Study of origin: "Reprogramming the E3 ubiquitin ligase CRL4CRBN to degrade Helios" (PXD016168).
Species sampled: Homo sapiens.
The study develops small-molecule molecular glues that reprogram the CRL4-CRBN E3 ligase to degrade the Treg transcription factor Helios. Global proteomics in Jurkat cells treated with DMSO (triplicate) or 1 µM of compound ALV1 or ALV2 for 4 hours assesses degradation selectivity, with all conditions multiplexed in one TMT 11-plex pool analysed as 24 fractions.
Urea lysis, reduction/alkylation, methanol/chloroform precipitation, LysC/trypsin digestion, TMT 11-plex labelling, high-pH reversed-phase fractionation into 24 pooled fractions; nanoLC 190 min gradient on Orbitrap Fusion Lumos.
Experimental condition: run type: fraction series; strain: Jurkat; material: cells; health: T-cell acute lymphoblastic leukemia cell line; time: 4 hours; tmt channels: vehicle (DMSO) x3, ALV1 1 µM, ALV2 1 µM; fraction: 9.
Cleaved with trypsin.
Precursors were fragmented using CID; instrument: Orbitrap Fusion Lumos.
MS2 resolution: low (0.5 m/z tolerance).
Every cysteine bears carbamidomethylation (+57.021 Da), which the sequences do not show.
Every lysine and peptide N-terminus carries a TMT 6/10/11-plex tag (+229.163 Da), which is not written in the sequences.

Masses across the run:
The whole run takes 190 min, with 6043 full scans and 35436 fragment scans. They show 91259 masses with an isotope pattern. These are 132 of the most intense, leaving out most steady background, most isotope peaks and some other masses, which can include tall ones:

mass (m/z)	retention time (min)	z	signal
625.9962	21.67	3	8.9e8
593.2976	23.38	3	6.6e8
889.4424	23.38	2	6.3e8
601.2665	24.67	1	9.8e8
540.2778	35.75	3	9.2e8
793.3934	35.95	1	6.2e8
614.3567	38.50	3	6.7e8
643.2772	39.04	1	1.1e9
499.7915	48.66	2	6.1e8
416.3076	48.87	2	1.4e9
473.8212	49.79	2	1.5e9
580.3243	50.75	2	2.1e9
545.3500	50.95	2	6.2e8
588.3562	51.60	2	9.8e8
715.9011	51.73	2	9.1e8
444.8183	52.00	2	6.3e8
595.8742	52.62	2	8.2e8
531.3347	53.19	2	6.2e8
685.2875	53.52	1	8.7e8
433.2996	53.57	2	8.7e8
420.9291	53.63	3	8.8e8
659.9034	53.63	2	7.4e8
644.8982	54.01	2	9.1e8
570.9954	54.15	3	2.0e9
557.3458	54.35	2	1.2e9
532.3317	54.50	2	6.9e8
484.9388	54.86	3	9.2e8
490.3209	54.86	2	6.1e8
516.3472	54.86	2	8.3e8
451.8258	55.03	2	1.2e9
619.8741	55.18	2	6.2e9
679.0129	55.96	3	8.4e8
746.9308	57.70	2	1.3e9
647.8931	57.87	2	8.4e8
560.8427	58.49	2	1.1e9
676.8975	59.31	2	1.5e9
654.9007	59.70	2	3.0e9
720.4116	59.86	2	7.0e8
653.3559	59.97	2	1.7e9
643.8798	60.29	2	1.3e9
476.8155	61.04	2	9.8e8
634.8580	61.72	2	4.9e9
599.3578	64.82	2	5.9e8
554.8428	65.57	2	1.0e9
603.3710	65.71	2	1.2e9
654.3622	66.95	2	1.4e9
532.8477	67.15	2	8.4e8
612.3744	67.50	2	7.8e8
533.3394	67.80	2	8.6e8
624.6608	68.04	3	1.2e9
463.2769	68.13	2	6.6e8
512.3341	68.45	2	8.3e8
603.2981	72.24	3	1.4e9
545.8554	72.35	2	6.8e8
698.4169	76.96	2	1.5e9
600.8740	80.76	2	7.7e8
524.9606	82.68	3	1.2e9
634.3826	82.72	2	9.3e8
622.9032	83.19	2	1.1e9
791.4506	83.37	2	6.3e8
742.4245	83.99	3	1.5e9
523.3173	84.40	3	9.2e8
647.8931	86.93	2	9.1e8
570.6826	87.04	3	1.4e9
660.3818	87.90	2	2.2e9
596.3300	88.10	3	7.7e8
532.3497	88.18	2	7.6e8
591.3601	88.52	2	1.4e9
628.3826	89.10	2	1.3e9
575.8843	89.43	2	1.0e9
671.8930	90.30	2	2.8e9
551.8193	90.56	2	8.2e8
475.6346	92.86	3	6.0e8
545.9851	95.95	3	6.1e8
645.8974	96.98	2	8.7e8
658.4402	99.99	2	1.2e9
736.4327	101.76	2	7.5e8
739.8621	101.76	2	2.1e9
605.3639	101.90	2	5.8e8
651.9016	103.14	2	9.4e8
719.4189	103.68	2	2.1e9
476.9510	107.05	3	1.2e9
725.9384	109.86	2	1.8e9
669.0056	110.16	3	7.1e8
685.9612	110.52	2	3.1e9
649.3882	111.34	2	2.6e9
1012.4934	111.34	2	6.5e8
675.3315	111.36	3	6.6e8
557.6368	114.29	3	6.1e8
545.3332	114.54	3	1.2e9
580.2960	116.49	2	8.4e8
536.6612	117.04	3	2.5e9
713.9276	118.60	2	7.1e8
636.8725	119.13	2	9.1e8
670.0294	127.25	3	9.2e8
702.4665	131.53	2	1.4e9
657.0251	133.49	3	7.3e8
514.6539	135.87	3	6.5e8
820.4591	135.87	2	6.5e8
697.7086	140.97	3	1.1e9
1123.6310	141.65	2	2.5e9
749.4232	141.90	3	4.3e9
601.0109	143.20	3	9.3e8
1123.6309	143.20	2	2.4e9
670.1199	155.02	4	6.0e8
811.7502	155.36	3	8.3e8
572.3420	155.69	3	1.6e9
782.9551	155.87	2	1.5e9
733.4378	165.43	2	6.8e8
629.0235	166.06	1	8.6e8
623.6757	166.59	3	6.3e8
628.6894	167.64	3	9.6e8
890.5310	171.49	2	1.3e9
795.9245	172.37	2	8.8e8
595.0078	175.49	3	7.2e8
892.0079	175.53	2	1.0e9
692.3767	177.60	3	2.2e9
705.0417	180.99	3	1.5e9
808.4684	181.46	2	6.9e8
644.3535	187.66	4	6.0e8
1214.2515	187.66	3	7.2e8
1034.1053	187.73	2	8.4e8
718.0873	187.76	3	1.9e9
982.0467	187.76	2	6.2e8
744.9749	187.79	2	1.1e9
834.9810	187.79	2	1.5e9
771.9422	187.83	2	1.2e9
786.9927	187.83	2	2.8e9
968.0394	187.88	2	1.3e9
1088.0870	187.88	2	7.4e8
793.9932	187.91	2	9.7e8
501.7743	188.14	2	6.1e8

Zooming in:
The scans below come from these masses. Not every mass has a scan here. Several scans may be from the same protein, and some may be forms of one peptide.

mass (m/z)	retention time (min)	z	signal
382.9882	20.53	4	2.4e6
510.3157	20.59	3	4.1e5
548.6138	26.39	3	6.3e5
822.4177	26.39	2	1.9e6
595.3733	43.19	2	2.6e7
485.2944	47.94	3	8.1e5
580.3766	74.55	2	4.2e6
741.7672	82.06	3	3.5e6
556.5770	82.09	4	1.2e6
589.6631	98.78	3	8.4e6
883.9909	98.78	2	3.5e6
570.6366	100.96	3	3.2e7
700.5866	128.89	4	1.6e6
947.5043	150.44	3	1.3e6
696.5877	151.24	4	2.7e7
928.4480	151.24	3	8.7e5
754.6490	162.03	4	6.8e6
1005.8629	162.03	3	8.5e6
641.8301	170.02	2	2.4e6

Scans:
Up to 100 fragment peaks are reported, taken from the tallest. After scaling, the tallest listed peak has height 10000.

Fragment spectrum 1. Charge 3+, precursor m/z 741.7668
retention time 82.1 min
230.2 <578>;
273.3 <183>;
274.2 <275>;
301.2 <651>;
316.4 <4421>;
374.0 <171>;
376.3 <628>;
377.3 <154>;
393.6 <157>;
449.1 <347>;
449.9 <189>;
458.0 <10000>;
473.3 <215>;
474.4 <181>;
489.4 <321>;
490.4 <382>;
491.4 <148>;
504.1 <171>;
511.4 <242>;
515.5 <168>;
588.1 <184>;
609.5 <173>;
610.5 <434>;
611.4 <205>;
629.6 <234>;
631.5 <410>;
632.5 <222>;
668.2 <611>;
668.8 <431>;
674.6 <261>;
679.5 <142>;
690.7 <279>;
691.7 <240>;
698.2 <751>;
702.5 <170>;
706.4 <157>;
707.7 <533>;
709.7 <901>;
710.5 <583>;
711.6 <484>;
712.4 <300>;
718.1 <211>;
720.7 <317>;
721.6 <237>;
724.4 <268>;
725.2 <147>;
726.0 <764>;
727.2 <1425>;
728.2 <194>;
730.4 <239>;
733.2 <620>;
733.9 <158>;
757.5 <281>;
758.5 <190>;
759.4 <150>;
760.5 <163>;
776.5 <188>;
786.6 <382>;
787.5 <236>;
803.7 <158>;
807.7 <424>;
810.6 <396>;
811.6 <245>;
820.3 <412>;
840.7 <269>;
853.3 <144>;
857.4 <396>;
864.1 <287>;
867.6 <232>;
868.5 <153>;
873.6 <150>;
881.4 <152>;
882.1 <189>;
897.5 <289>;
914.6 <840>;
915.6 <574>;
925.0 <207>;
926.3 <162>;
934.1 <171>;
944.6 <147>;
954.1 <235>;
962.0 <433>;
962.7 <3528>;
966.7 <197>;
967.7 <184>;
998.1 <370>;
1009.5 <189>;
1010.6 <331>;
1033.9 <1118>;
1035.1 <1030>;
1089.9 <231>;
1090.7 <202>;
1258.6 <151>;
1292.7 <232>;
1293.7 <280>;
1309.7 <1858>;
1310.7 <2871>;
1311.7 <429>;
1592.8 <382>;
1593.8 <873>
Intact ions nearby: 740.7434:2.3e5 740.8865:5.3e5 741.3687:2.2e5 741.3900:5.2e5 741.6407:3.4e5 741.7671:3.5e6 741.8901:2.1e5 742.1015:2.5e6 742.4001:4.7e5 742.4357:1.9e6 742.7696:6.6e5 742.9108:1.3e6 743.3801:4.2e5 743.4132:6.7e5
Rank 1: APIVTVGVNNDPADVRK
Confidence: secure
Close rivals: none in contention
Peaks accounted for: 301.2 b1; 316.4 y3^2; 376.3 y1; 377.3 y1+i; 458.0 y6^2; 511.4 b3; 610.5 b4; 611.4 b4+i; 629.6 y9^2; 631.5 y3; 632.5 y3+i; 707.7 y11^2; 730.4 b13-H2O^2; 807.7 y13^2; 810.6 b6; 811.6 b6+i; 867.6 b7; 868.5 b7+i; 914.6 y6; 962.0 y16^2; 966.7 b8; 1309.7 b11; 1592.8 b14

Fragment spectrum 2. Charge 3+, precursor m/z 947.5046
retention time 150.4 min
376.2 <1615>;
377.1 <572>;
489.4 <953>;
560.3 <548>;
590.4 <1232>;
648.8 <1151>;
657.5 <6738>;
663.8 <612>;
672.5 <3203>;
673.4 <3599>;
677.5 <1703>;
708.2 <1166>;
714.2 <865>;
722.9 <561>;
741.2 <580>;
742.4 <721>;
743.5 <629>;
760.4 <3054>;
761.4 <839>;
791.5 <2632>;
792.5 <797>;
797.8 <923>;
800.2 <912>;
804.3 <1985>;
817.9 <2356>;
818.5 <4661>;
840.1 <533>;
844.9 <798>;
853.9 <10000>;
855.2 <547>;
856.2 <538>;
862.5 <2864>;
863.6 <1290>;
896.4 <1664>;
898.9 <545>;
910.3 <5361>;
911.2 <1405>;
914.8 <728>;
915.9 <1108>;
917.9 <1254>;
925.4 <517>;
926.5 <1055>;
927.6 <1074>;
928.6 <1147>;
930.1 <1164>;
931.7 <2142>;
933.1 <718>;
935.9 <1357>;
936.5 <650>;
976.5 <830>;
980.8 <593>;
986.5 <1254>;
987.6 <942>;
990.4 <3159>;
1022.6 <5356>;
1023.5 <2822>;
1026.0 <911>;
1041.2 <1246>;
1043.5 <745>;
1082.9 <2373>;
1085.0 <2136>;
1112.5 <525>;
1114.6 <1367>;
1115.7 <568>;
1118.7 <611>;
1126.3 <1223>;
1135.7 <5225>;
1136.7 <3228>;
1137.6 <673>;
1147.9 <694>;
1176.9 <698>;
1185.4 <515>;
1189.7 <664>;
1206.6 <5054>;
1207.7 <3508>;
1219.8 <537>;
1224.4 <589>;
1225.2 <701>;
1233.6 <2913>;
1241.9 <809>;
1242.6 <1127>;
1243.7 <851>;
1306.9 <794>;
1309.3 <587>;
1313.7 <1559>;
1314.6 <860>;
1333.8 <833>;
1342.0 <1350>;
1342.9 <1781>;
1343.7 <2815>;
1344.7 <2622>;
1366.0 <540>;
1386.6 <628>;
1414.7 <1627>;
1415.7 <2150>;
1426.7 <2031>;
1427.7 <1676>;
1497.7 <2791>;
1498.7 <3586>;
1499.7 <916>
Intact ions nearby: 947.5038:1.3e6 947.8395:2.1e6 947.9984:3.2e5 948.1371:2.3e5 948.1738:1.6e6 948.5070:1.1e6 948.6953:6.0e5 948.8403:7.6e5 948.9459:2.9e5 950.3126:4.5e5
Rank 1: ENSISPEGAQAIAHALCANSTLK
Confidence: secure
Close rivals: none in contention
Peaks accounted for: 376.2 y1; 377.1 y1+i; 489.4 y2; 560.3 b3; 590.4 y3; 657.5 b11^2; 672.5 y10^2; 673.4 b4; 677.5 y4; 708.2 y11^2; 714.2 b12^2; 742.4 b5-H2O; 760.4 b5; 761.4 b5+i; 791.5 y5; 792.5 y5+i; 800.2 y13^2; 817.9 b14^2; 853.9 b15^2; 862.5 y6; 863.6 y6+i; 910.3 b16^2; 986.5 b7; 987.6 b7+i; 990.4 b17^2; 1022.6 y7; 1023.5 y7+i; 1026.0 b18^2; 1041.2 y18^2; 1043.5 b8; 1085.0 y19^2; 1114.6 b9; 1115.7 b9+i; 1126.3 b20^2; 1135.7 y8; 1136.7 y8+i; 1189.7 y9-NH3; 1206.6 y9; 1207.7 y9+i; 1241.9 y22^2; 1242.6 b10; 1243.7 b10+i; 1313.7 b11; 1314.6 b11+i; 1343.7 y10; 1344.7 y10+i; 1414.7 y11; 1426.7 b12; 1427.7 b12+i; 1497.7 b13

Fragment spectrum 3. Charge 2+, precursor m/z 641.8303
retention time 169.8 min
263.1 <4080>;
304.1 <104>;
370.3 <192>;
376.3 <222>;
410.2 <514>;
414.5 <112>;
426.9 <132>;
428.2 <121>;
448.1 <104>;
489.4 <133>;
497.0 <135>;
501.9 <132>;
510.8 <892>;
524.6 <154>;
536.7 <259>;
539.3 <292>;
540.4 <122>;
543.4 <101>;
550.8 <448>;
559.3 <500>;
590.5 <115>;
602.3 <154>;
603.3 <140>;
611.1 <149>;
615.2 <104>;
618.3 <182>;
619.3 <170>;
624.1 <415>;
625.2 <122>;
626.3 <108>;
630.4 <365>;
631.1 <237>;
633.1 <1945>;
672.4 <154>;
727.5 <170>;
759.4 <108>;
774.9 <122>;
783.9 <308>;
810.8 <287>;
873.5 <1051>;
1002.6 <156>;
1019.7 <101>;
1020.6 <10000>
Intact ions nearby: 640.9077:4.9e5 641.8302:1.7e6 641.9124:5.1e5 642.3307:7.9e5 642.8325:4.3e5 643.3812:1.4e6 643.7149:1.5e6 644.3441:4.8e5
Rank 1: IAEESNFPF
Confidence: secure
Close rivals: none in contention
Peaks accounted for: 263.1 y2; 410.2 y3; 633.1 precursor-H2O^2; 873.5 b6; 1020.6 b7

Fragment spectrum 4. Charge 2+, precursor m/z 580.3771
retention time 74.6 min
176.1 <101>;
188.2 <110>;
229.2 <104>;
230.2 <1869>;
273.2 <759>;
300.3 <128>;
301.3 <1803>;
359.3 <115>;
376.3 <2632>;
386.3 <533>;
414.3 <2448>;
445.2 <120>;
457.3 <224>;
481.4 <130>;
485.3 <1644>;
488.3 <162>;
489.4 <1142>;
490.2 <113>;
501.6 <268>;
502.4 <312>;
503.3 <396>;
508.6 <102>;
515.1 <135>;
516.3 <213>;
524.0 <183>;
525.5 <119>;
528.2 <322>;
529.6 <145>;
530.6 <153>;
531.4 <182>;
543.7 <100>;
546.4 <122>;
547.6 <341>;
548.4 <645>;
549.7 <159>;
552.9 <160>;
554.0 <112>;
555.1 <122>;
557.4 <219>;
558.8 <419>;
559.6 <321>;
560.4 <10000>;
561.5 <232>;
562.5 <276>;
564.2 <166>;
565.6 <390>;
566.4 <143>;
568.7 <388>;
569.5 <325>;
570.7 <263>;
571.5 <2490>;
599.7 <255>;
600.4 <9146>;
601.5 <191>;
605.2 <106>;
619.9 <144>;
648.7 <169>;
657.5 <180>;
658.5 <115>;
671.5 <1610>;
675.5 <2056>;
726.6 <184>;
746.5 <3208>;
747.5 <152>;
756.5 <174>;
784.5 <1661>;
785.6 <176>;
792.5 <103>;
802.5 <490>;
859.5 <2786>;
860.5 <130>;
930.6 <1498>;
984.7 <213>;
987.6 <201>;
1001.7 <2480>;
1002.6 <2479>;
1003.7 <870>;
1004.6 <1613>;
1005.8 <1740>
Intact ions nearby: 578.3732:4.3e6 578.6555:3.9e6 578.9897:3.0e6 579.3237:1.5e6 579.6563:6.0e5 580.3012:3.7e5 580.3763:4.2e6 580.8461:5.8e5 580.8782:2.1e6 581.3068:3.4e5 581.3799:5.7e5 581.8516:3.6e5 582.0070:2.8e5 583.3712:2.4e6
Rank 1: ALADALK
Confidence: secure
Close rivals: none in contention
Peaks accounted for: 273.2 a1; 301.3 b1; 376.3 y1; 386.3 a2; 414.3 b2; 457.3 a3; 485.3 b3; 489.4 y2; 490.2 y2+i; 560.4 y3; 561.5 y3+i; 571.5 precursor-H2O^2; 600.4 b4; 601.5 b4+i; 671.5 b5; 675.5 y4; 746.5 y5; 747.5 y5+i; 784.5 b6; 785.6 b6+i; 859.5 y6; 860.5 y6+i

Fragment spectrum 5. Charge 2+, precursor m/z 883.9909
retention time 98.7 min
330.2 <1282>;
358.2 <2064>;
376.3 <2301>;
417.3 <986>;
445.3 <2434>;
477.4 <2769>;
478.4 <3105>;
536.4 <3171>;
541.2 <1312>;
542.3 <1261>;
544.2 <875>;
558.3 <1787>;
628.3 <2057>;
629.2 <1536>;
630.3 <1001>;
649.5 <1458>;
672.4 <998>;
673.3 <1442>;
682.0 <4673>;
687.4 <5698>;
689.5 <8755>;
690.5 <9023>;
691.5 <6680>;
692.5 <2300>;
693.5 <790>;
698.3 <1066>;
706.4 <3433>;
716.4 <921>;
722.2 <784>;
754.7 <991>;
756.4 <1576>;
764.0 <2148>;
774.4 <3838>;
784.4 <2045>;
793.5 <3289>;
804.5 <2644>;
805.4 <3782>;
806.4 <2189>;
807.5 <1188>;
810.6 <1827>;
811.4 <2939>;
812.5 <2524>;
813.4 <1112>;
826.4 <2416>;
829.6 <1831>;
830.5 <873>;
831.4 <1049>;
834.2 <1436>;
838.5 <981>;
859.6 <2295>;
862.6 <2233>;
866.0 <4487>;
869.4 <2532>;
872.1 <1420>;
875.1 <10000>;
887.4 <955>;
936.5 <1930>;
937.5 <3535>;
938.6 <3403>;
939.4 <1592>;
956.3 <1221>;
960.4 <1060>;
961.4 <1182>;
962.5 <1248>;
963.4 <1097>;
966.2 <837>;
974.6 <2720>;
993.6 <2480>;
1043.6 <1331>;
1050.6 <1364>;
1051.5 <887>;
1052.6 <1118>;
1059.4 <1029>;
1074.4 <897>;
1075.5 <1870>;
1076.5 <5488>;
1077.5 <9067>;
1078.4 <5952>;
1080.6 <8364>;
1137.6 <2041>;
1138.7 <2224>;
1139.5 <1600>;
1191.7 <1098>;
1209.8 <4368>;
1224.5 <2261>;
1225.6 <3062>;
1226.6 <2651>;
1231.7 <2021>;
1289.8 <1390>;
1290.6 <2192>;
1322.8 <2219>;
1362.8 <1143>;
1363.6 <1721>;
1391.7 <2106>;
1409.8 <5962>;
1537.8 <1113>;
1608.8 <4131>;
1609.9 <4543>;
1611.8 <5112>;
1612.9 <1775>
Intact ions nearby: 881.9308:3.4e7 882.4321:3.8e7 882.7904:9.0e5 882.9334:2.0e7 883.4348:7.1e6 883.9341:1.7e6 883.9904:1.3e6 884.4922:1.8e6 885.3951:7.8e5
Rank 1: QSLESLSSGLCK
Confidence: secure
Close rivals: none in contention
Peaks accounted for: 330.2 a1; 358.2 b1; 376.3 y1; 417.3 a2; 445.3 b2; 536.4 y2; 558.3 b3; 649.5 y3; 687.4 b4; 706.4 y4; 756.4 b5-H2O; 774.4 b5; 793.5 y5; 875.1 precursor-H2O^2; 887.4 b6; 974.6 b7; 993.6 y7; 1043.6 b8-H2O; 1080.6 y8; 1191.7 y9-H2O; 1209.8 y9; 1231.7 b10; 1322.8 y10; 1391.7 b11; 1409.8 y11

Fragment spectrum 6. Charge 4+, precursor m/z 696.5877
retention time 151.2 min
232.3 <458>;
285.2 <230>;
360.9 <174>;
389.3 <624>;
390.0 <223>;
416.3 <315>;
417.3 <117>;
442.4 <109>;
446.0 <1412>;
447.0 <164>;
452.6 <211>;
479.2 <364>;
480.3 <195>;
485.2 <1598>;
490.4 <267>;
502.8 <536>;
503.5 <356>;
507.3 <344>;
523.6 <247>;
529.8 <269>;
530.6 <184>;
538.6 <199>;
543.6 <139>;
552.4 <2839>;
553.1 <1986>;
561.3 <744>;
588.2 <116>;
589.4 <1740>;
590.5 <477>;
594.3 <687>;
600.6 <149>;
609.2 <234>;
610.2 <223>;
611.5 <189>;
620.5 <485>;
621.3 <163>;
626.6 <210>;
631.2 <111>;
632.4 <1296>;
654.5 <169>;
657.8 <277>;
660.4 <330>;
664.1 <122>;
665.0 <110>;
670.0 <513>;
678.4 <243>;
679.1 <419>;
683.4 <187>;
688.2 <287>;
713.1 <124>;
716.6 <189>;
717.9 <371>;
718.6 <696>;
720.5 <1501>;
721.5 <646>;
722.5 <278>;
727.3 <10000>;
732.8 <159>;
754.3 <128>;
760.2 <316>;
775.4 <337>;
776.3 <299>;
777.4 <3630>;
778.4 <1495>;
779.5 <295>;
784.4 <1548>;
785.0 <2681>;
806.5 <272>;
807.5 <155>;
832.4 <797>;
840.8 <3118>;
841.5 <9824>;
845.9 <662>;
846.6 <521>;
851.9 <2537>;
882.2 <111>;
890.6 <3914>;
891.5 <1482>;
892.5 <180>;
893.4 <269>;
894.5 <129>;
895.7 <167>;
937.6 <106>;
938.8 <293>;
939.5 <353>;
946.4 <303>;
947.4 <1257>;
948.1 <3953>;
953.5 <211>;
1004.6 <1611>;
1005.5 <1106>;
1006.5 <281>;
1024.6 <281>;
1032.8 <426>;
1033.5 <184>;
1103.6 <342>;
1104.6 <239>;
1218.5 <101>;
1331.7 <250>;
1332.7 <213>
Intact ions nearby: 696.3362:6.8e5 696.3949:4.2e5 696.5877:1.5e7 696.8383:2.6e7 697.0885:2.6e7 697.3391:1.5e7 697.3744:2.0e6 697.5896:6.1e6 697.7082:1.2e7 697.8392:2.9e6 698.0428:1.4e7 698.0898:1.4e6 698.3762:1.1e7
Rank 1: EMVMGLNVLDPHTSHSWLCDGR
Confidence: secure
Close rivals: none in contention
Peaks accounted for: 232.3 y2; 446.0 b6^2; 485.2 y12^3; 490.4 b2; 507.3 y4; 552.4 b8^2; 589.4 b3; 590.5 b3+i; 620.5 y5; 621.3 y5+i; 632.4 y16^3; 678.4 y11^2; 720.5 b4; 721.5 b4+i; 727.3 y12^2; 777.4 b5; 778.4 b5+i; 784.4 y13^2; 806.5 y6; 807.5 y6+i; 840.8 y14^2; 851.9 b20^3; 890.6 y15^2 or b6; 947.4 y16^2; 1004.6 b7; 1005.5 b7+i; 1032.8 y18^2; 1103.6 b8; 1104.6 b8+i

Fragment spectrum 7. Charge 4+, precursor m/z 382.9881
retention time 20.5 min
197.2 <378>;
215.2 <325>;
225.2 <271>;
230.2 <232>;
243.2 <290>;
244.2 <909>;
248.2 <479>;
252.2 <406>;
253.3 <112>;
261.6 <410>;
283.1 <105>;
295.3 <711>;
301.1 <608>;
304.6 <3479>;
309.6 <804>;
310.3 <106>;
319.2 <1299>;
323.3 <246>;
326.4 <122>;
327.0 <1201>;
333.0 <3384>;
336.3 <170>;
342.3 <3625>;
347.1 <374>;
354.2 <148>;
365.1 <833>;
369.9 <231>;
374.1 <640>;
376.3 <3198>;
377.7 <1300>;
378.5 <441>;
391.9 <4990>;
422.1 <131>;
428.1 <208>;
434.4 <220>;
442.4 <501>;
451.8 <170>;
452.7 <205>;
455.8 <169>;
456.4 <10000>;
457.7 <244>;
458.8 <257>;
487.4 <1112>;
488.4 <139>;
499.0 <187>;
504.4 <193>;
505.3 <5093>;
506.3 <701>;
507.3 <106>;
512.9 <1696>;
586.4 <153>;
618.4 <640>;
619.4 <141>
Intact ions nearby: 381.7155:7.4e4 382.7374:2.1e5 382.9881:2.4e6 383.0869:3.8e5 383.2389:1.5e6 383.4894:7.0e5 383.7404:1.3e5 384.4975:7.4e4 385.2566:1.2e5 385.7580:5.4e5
Rank 1: TLSMLHLQK
Confidence: probable
Close rivals: none in contention
Peaks accounted for: 309.6 y3^2; 376.3 y1; 377.7 y4^2; 434.4 y5^2; 487.4 y2-NH3; 488.4 y2-NH3+i

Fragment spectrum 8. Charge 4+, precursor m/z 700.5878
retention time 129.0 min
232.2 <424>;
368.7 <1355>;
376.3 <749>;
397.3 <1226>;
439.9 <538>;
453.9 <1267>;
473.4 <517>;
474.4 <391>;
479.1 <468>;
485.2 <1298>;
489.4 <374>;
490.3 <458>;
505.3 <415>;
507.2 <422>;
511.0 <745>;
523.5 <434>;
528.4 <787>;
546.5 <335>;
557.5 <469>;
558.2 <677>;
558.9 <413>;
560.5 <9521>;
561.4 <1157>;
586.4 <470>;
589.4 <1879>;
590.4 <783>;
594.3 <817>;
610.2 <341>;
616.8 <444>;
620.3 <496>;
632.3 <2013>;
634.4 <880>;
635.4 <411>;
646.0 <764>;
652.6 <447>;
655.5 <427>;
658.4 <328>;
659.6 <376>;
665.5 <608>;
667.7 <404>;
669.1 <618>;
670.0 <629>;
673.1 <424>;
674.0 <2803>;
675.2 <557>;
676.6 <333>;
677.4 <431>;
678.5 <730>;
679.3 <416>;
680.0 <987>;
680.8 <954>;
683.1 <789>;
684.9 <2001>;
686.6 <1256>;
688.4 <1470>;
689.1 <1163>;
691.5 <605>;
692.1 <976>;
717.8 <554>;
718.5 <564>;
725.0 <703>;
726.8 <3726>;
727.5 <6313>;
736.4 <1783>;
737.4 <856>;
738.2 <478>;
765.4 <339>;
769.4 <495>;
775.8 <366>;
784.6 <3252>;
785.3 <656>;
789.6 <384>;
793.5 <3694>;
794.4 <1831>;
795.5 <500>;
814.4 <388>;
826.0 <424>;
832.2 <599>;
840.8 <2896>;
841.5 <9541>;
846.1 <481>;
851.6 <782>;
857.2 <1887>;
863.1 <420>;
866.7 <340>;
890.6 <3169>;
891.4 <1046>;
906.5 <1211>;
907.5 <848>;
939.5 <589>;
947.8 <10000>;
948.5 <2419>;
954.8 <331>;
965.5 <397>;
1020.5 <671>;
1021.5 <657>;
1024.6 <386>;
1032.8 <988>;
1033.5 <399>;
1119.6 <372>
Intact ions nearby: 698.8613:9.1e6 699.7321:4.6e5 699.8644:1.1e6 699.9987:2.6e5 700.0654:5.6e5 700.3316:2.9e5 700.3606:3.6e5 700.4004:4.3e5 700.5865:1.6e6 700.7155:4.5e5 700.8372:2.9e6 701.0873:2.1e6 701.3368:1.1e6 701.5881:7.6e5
Against scan 6, this peptide measures about 16.00 Da heavier. The peaks in common include scan 6's y5, y12^2, y12^3, y13^2, y14^2, y16^2, y16^3 and y18^2. Moved by the same mass, divided by the ion's charge: scan 6's b4 to 736.4, b5 to 793.5, b6^2 to 453.9, b7 to 1020.5, b8 to 1119.6.
Rank 1: EMVM[Oxidation]GLNVLDPHTSHSWLCDGR
Confidence: probable
Close rivals: EM[Oxidation]VMGLNVLDPHTSHSWLCDGR, outside chance
Peaks accounted for under the best match: 232.2 y2; 368.7 b4^2; 397.3 b5^2; 453.9 b6^2; 485.2 y12^3; 490.3 b2; 507.2 y4; 560.5 b8^2; 589.4 b3; 590.4 b3+i; 594.3 y15^3; 620.3 y5; 632.3 y16^3; 726.8 y12^2; 736.4 b4; 737.4 b4+i; 784.6 y13^2; 793.5 b5; 794.4 b5+i; 840.8 y14^2; 857.2 b20^3; 890.6 y15^2; 906.5 b6; 907.5 b6+i; 947.8 y16^2; 1020.5 b7; 1032.8 y18^2; 1119.6 b8

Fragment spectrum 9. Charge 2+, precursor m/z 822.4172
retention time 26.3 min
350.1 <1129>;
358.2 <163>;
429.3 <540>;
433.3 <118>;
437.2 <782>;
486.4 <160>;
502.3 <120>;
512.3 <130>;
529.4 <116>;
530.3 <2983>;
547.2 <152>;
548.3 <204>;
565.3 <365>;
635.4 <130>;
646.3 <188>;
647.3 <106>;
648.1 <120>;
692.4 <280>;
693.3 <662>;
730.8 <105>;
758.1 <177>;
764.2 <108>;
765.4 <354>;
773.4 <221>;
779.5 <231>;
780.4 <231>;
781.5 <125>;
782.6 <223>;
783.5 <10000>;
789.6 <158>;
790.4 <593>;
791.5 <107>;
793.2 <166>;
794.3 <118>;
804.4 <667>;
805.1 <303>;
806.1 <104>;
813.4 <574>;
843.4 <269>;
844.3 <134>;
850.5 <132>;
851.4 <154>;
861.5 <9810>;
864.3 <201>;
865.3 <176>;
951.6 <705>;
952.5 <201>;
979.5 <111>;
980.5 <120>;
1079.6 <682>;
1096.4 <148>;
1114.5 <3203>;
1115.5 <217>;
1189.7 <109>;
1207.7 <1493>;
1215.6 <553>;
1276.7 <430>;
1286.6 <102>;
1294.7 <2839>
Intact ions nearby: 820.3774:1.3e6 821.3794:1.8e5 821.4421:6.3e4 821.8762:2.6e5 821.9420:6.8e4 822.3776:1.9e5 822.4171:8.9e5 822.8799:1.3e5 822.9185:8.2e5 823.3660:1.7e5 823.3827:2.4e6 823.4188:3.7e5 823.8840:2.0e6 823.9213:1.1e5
Rank 1: QATPGVPAQQSPSM[Oxidation]
Confidence: secure
Close rivals: none in contention
Peaks accounted for: 350.1 y3; 429.3 b2; 437.2 y4; 530.3 b3; 548.3 y5-NH3; 565.3 y5; 693.3 y6; 765.4 b6-H2O; 783.5 b6; 813.4 precursor-H2O^2; 843.4 y8-H2O; 861.5 y8; 951.6 b8; 952.5 b8+i; 1079.6 b9; 1114.5 y11; 1115.5 y11+i; 1207.7 b10; 1215.6 y12; 1276.7 b11-H2O; 1294.7 b11

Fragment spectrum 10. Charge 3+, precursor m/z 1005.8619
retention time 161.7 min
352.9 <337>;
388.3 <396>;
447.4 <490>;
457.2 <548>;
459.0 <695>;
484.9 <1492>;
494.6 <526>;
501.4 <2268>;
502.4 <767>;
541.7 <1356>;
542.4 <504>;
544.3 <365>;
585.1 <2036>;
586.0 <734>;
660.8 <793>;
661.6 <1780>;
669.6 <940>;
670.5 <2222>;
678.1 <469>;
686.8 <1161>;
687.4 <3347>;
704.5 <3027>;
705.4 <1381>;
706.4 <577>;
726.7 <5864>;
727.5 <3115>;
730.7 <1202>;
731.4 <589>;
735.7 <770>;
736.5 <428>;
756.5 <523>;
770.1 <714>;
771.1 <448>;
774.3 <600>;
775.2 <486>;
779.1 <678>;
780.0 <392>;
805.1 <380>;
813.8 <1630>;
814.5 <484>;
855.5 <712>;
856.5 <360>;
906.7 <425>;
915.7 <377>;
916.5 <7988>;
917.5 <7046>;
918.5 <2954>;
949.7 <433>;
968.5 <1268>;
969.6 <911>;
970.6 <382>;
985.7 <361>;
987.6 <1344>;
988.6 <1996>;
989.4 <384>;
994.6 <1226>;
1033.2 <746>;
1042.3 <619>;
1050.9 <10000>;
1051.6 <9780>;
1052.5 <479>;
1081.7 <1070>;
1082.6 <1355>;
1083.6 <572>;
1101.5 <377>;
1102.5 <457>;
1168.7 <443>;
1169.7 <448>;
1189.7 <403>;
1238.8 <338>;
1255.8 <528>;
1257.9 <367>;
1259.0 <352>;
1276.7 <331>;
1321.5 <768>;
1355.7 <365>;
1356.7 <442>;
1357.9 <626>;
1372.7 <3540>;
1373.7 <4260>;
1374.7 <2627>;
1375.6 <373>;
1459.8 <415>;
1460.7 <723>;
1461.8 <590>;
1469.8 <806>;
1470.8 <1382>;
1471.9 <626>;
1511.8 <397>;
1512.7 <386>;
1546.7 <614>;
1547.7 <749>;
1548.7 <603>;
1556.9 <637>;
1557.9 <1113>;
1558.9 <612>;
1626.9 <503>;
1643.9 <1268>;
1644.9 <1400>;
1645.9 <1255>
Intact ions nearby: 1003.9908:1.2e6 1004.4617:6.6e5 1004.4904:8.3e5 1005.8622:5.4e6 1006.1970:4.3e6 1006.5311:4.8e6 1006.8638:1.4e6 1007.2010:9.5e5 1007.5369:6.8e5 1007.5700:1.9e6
Rank 1: SAIPEQIISSTLSSPSSNAPDPCAK
Confidence: secure
Close rivals: none in contention
Peaks accounted for: 388.3 b2; 447.4 y2; 484.9 b7^2; 501.4 b3; 502.4 b3+i; 541.7 b8^2; 585.1 b9^2; 686.8 y11^2; 704.5 y4; 705.4 y4+i; 726.7 b12-H2O^2; 730.7 y12^2; 779.1 b13^2; 855.5 b6; 856.5 b6+i; 916.5 y6; 987.6 y7; 1050.9 b19^2; 1081.7 b8; 1168.7 b9; 1238.8 b10-NH3; 1255.8 b10; 1355.7 y11-NH3; 1372.7 y11; 1459.8 y12; 1469.8 b12; 1546.7 y13; 1556.9 b13; 1626.9 b14-NH3; 1643.9 b14; 1644.9 b14+i

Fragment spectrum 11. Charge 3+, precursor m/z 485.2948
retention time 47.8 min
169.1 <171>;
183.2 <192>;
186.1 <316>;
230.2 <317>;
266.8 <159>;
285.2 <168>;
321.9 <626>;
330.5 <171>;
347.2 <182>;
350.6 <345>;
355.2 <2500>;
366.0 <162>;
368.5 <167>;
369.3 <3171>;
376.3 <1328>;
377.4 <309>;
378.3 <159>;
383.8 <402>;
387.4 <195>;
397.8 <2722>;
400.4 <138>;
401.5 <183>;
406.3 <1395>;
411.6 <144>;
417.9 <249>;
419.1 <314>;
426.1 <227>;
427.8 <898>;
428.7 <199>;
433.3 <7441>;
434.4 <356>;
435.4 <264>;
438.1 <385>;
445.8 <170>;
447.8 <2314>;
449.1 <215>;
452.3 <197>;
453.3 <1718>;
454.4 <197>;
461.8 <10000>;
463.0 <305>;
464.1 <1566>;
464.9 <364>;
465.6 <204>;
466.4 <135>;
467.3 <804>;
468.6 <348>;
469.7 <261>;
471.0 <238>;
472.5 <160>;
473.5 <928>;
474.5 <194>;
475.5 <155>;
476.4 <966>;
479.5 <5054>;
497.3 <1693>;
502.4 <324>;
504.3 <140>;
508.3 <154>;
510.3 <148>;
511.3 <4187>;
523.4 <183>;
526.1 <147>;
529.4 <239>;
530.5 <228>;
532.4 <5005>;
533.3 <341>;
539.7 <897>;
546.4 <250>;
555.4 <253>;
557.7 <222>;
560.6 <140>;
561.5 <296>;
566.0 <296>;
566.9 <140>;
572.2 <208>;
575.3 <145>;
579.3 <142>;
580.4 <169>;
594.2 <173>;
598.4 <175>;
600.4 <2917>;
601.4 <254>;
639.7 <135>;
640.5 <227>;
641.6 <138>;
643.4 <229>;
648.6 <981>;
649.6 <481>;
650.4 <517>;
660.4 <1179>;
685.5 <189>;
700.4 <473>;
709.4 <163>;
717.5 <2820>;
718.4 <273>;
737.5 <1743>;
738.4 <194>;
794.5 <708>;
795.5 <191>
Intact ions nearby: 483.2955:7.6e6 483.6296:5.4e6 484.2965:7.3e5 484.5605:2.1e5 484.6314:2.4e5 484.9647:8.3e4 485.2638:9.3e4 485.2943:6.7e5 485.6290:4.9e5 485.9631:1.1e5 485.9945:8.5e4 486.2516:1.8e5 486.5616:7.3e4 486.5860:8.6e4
Rank 1: LWAHGQVGK
Confidence: secure
Close rivals: none in contention
Peaks accounted for: 369.3 b4^2; 376.3 y1; 377.4 y1+i; 397.8 b5^2; 427.8 y6^2; 433.3 y2; 434.4 y2+i; 461.8 b6^2; 479.5 precursor-H2O^3; 511.3 b7^2 or b2-H2O; 529.4 b2; 532.4 y3; 533.3 y3+i; 539.7 b8^2; 600.4 b3; 601.4 b3+i; 660.4 y4; 717.5 y5; 718.4 y5+i; 737.5 b4; 738.4 b4+i; 794.5 b5; 795.5 b5+i

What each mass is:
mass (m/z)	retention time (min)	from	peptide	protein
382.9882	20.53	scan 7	TLSMLHLQK	NLRC3
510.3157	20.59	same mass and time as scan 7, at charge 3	TLSMLHLQK	NLRC3
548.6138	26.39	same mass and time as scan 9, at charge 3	QATPGVPAQQSPSM[Oxidation]	KDM1A
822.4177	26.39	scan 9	QATPGVPAQQSPSM[Oxidation]	KDM1A
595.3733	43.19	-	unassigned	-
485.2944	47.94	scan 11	LWAHGQVGK	NLRC3
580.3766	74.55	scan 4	ALADALK	NLRC3
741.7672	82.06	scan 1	APIVTVGVNNDPADVRK	NCAPG
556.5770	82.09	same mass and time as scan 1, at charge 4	APIVTVGVNNDPADVRK	NCAPG
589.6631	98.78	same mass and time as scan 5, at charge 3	QSLESLSSGLCK	KDM3B
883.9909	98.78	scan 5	QSLESLSSGLCK	KDM3B
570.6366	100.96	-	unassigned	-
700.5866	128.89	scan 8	EMVM[Oxidation]GLNVLDPHTSHSWLCDGR (site uncertain)	KDM3B
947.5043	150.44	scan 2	ENSISPEGAQAIAHALCANSTLK	NLRC3
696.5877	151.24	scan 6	EMVMGLNVLDPHTSHSWLCDGR	KDM3B
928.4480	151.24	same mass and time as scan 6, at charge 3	EMVMGLNVLDPHTSHSWLCDGR	KDM3B
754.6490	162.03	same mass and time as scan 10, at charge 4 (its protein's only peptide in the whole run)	SAIPEQIISSTLSSPSSNAPDPCAK	POM121 (or a close relative) (rests on one peptide)
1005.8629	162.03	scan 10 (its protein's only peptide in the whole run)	SAIPEQIISSTLSSPSSNAPDPCAK	POM121 (or a close relative) (rests on one peptide)
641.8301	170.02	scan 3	IAEESNFPF	NSF

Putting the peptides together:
- Scans 2, 4, 7 and 11: 4 peptides of NLR family CARD domain-containing protein 3 (NLRC3, Q7RTR2). These scans cover residues 161-169, 713-719, 751-759 and 843-865 of its 1065 residues.
- Scans 5, 6 and 8: 2 peptides of Lysine-specific demethylase 3B (KDM3B, Q7LBC6). These scans cover residues 559-570 and 1368-1389 of its 1761 residues.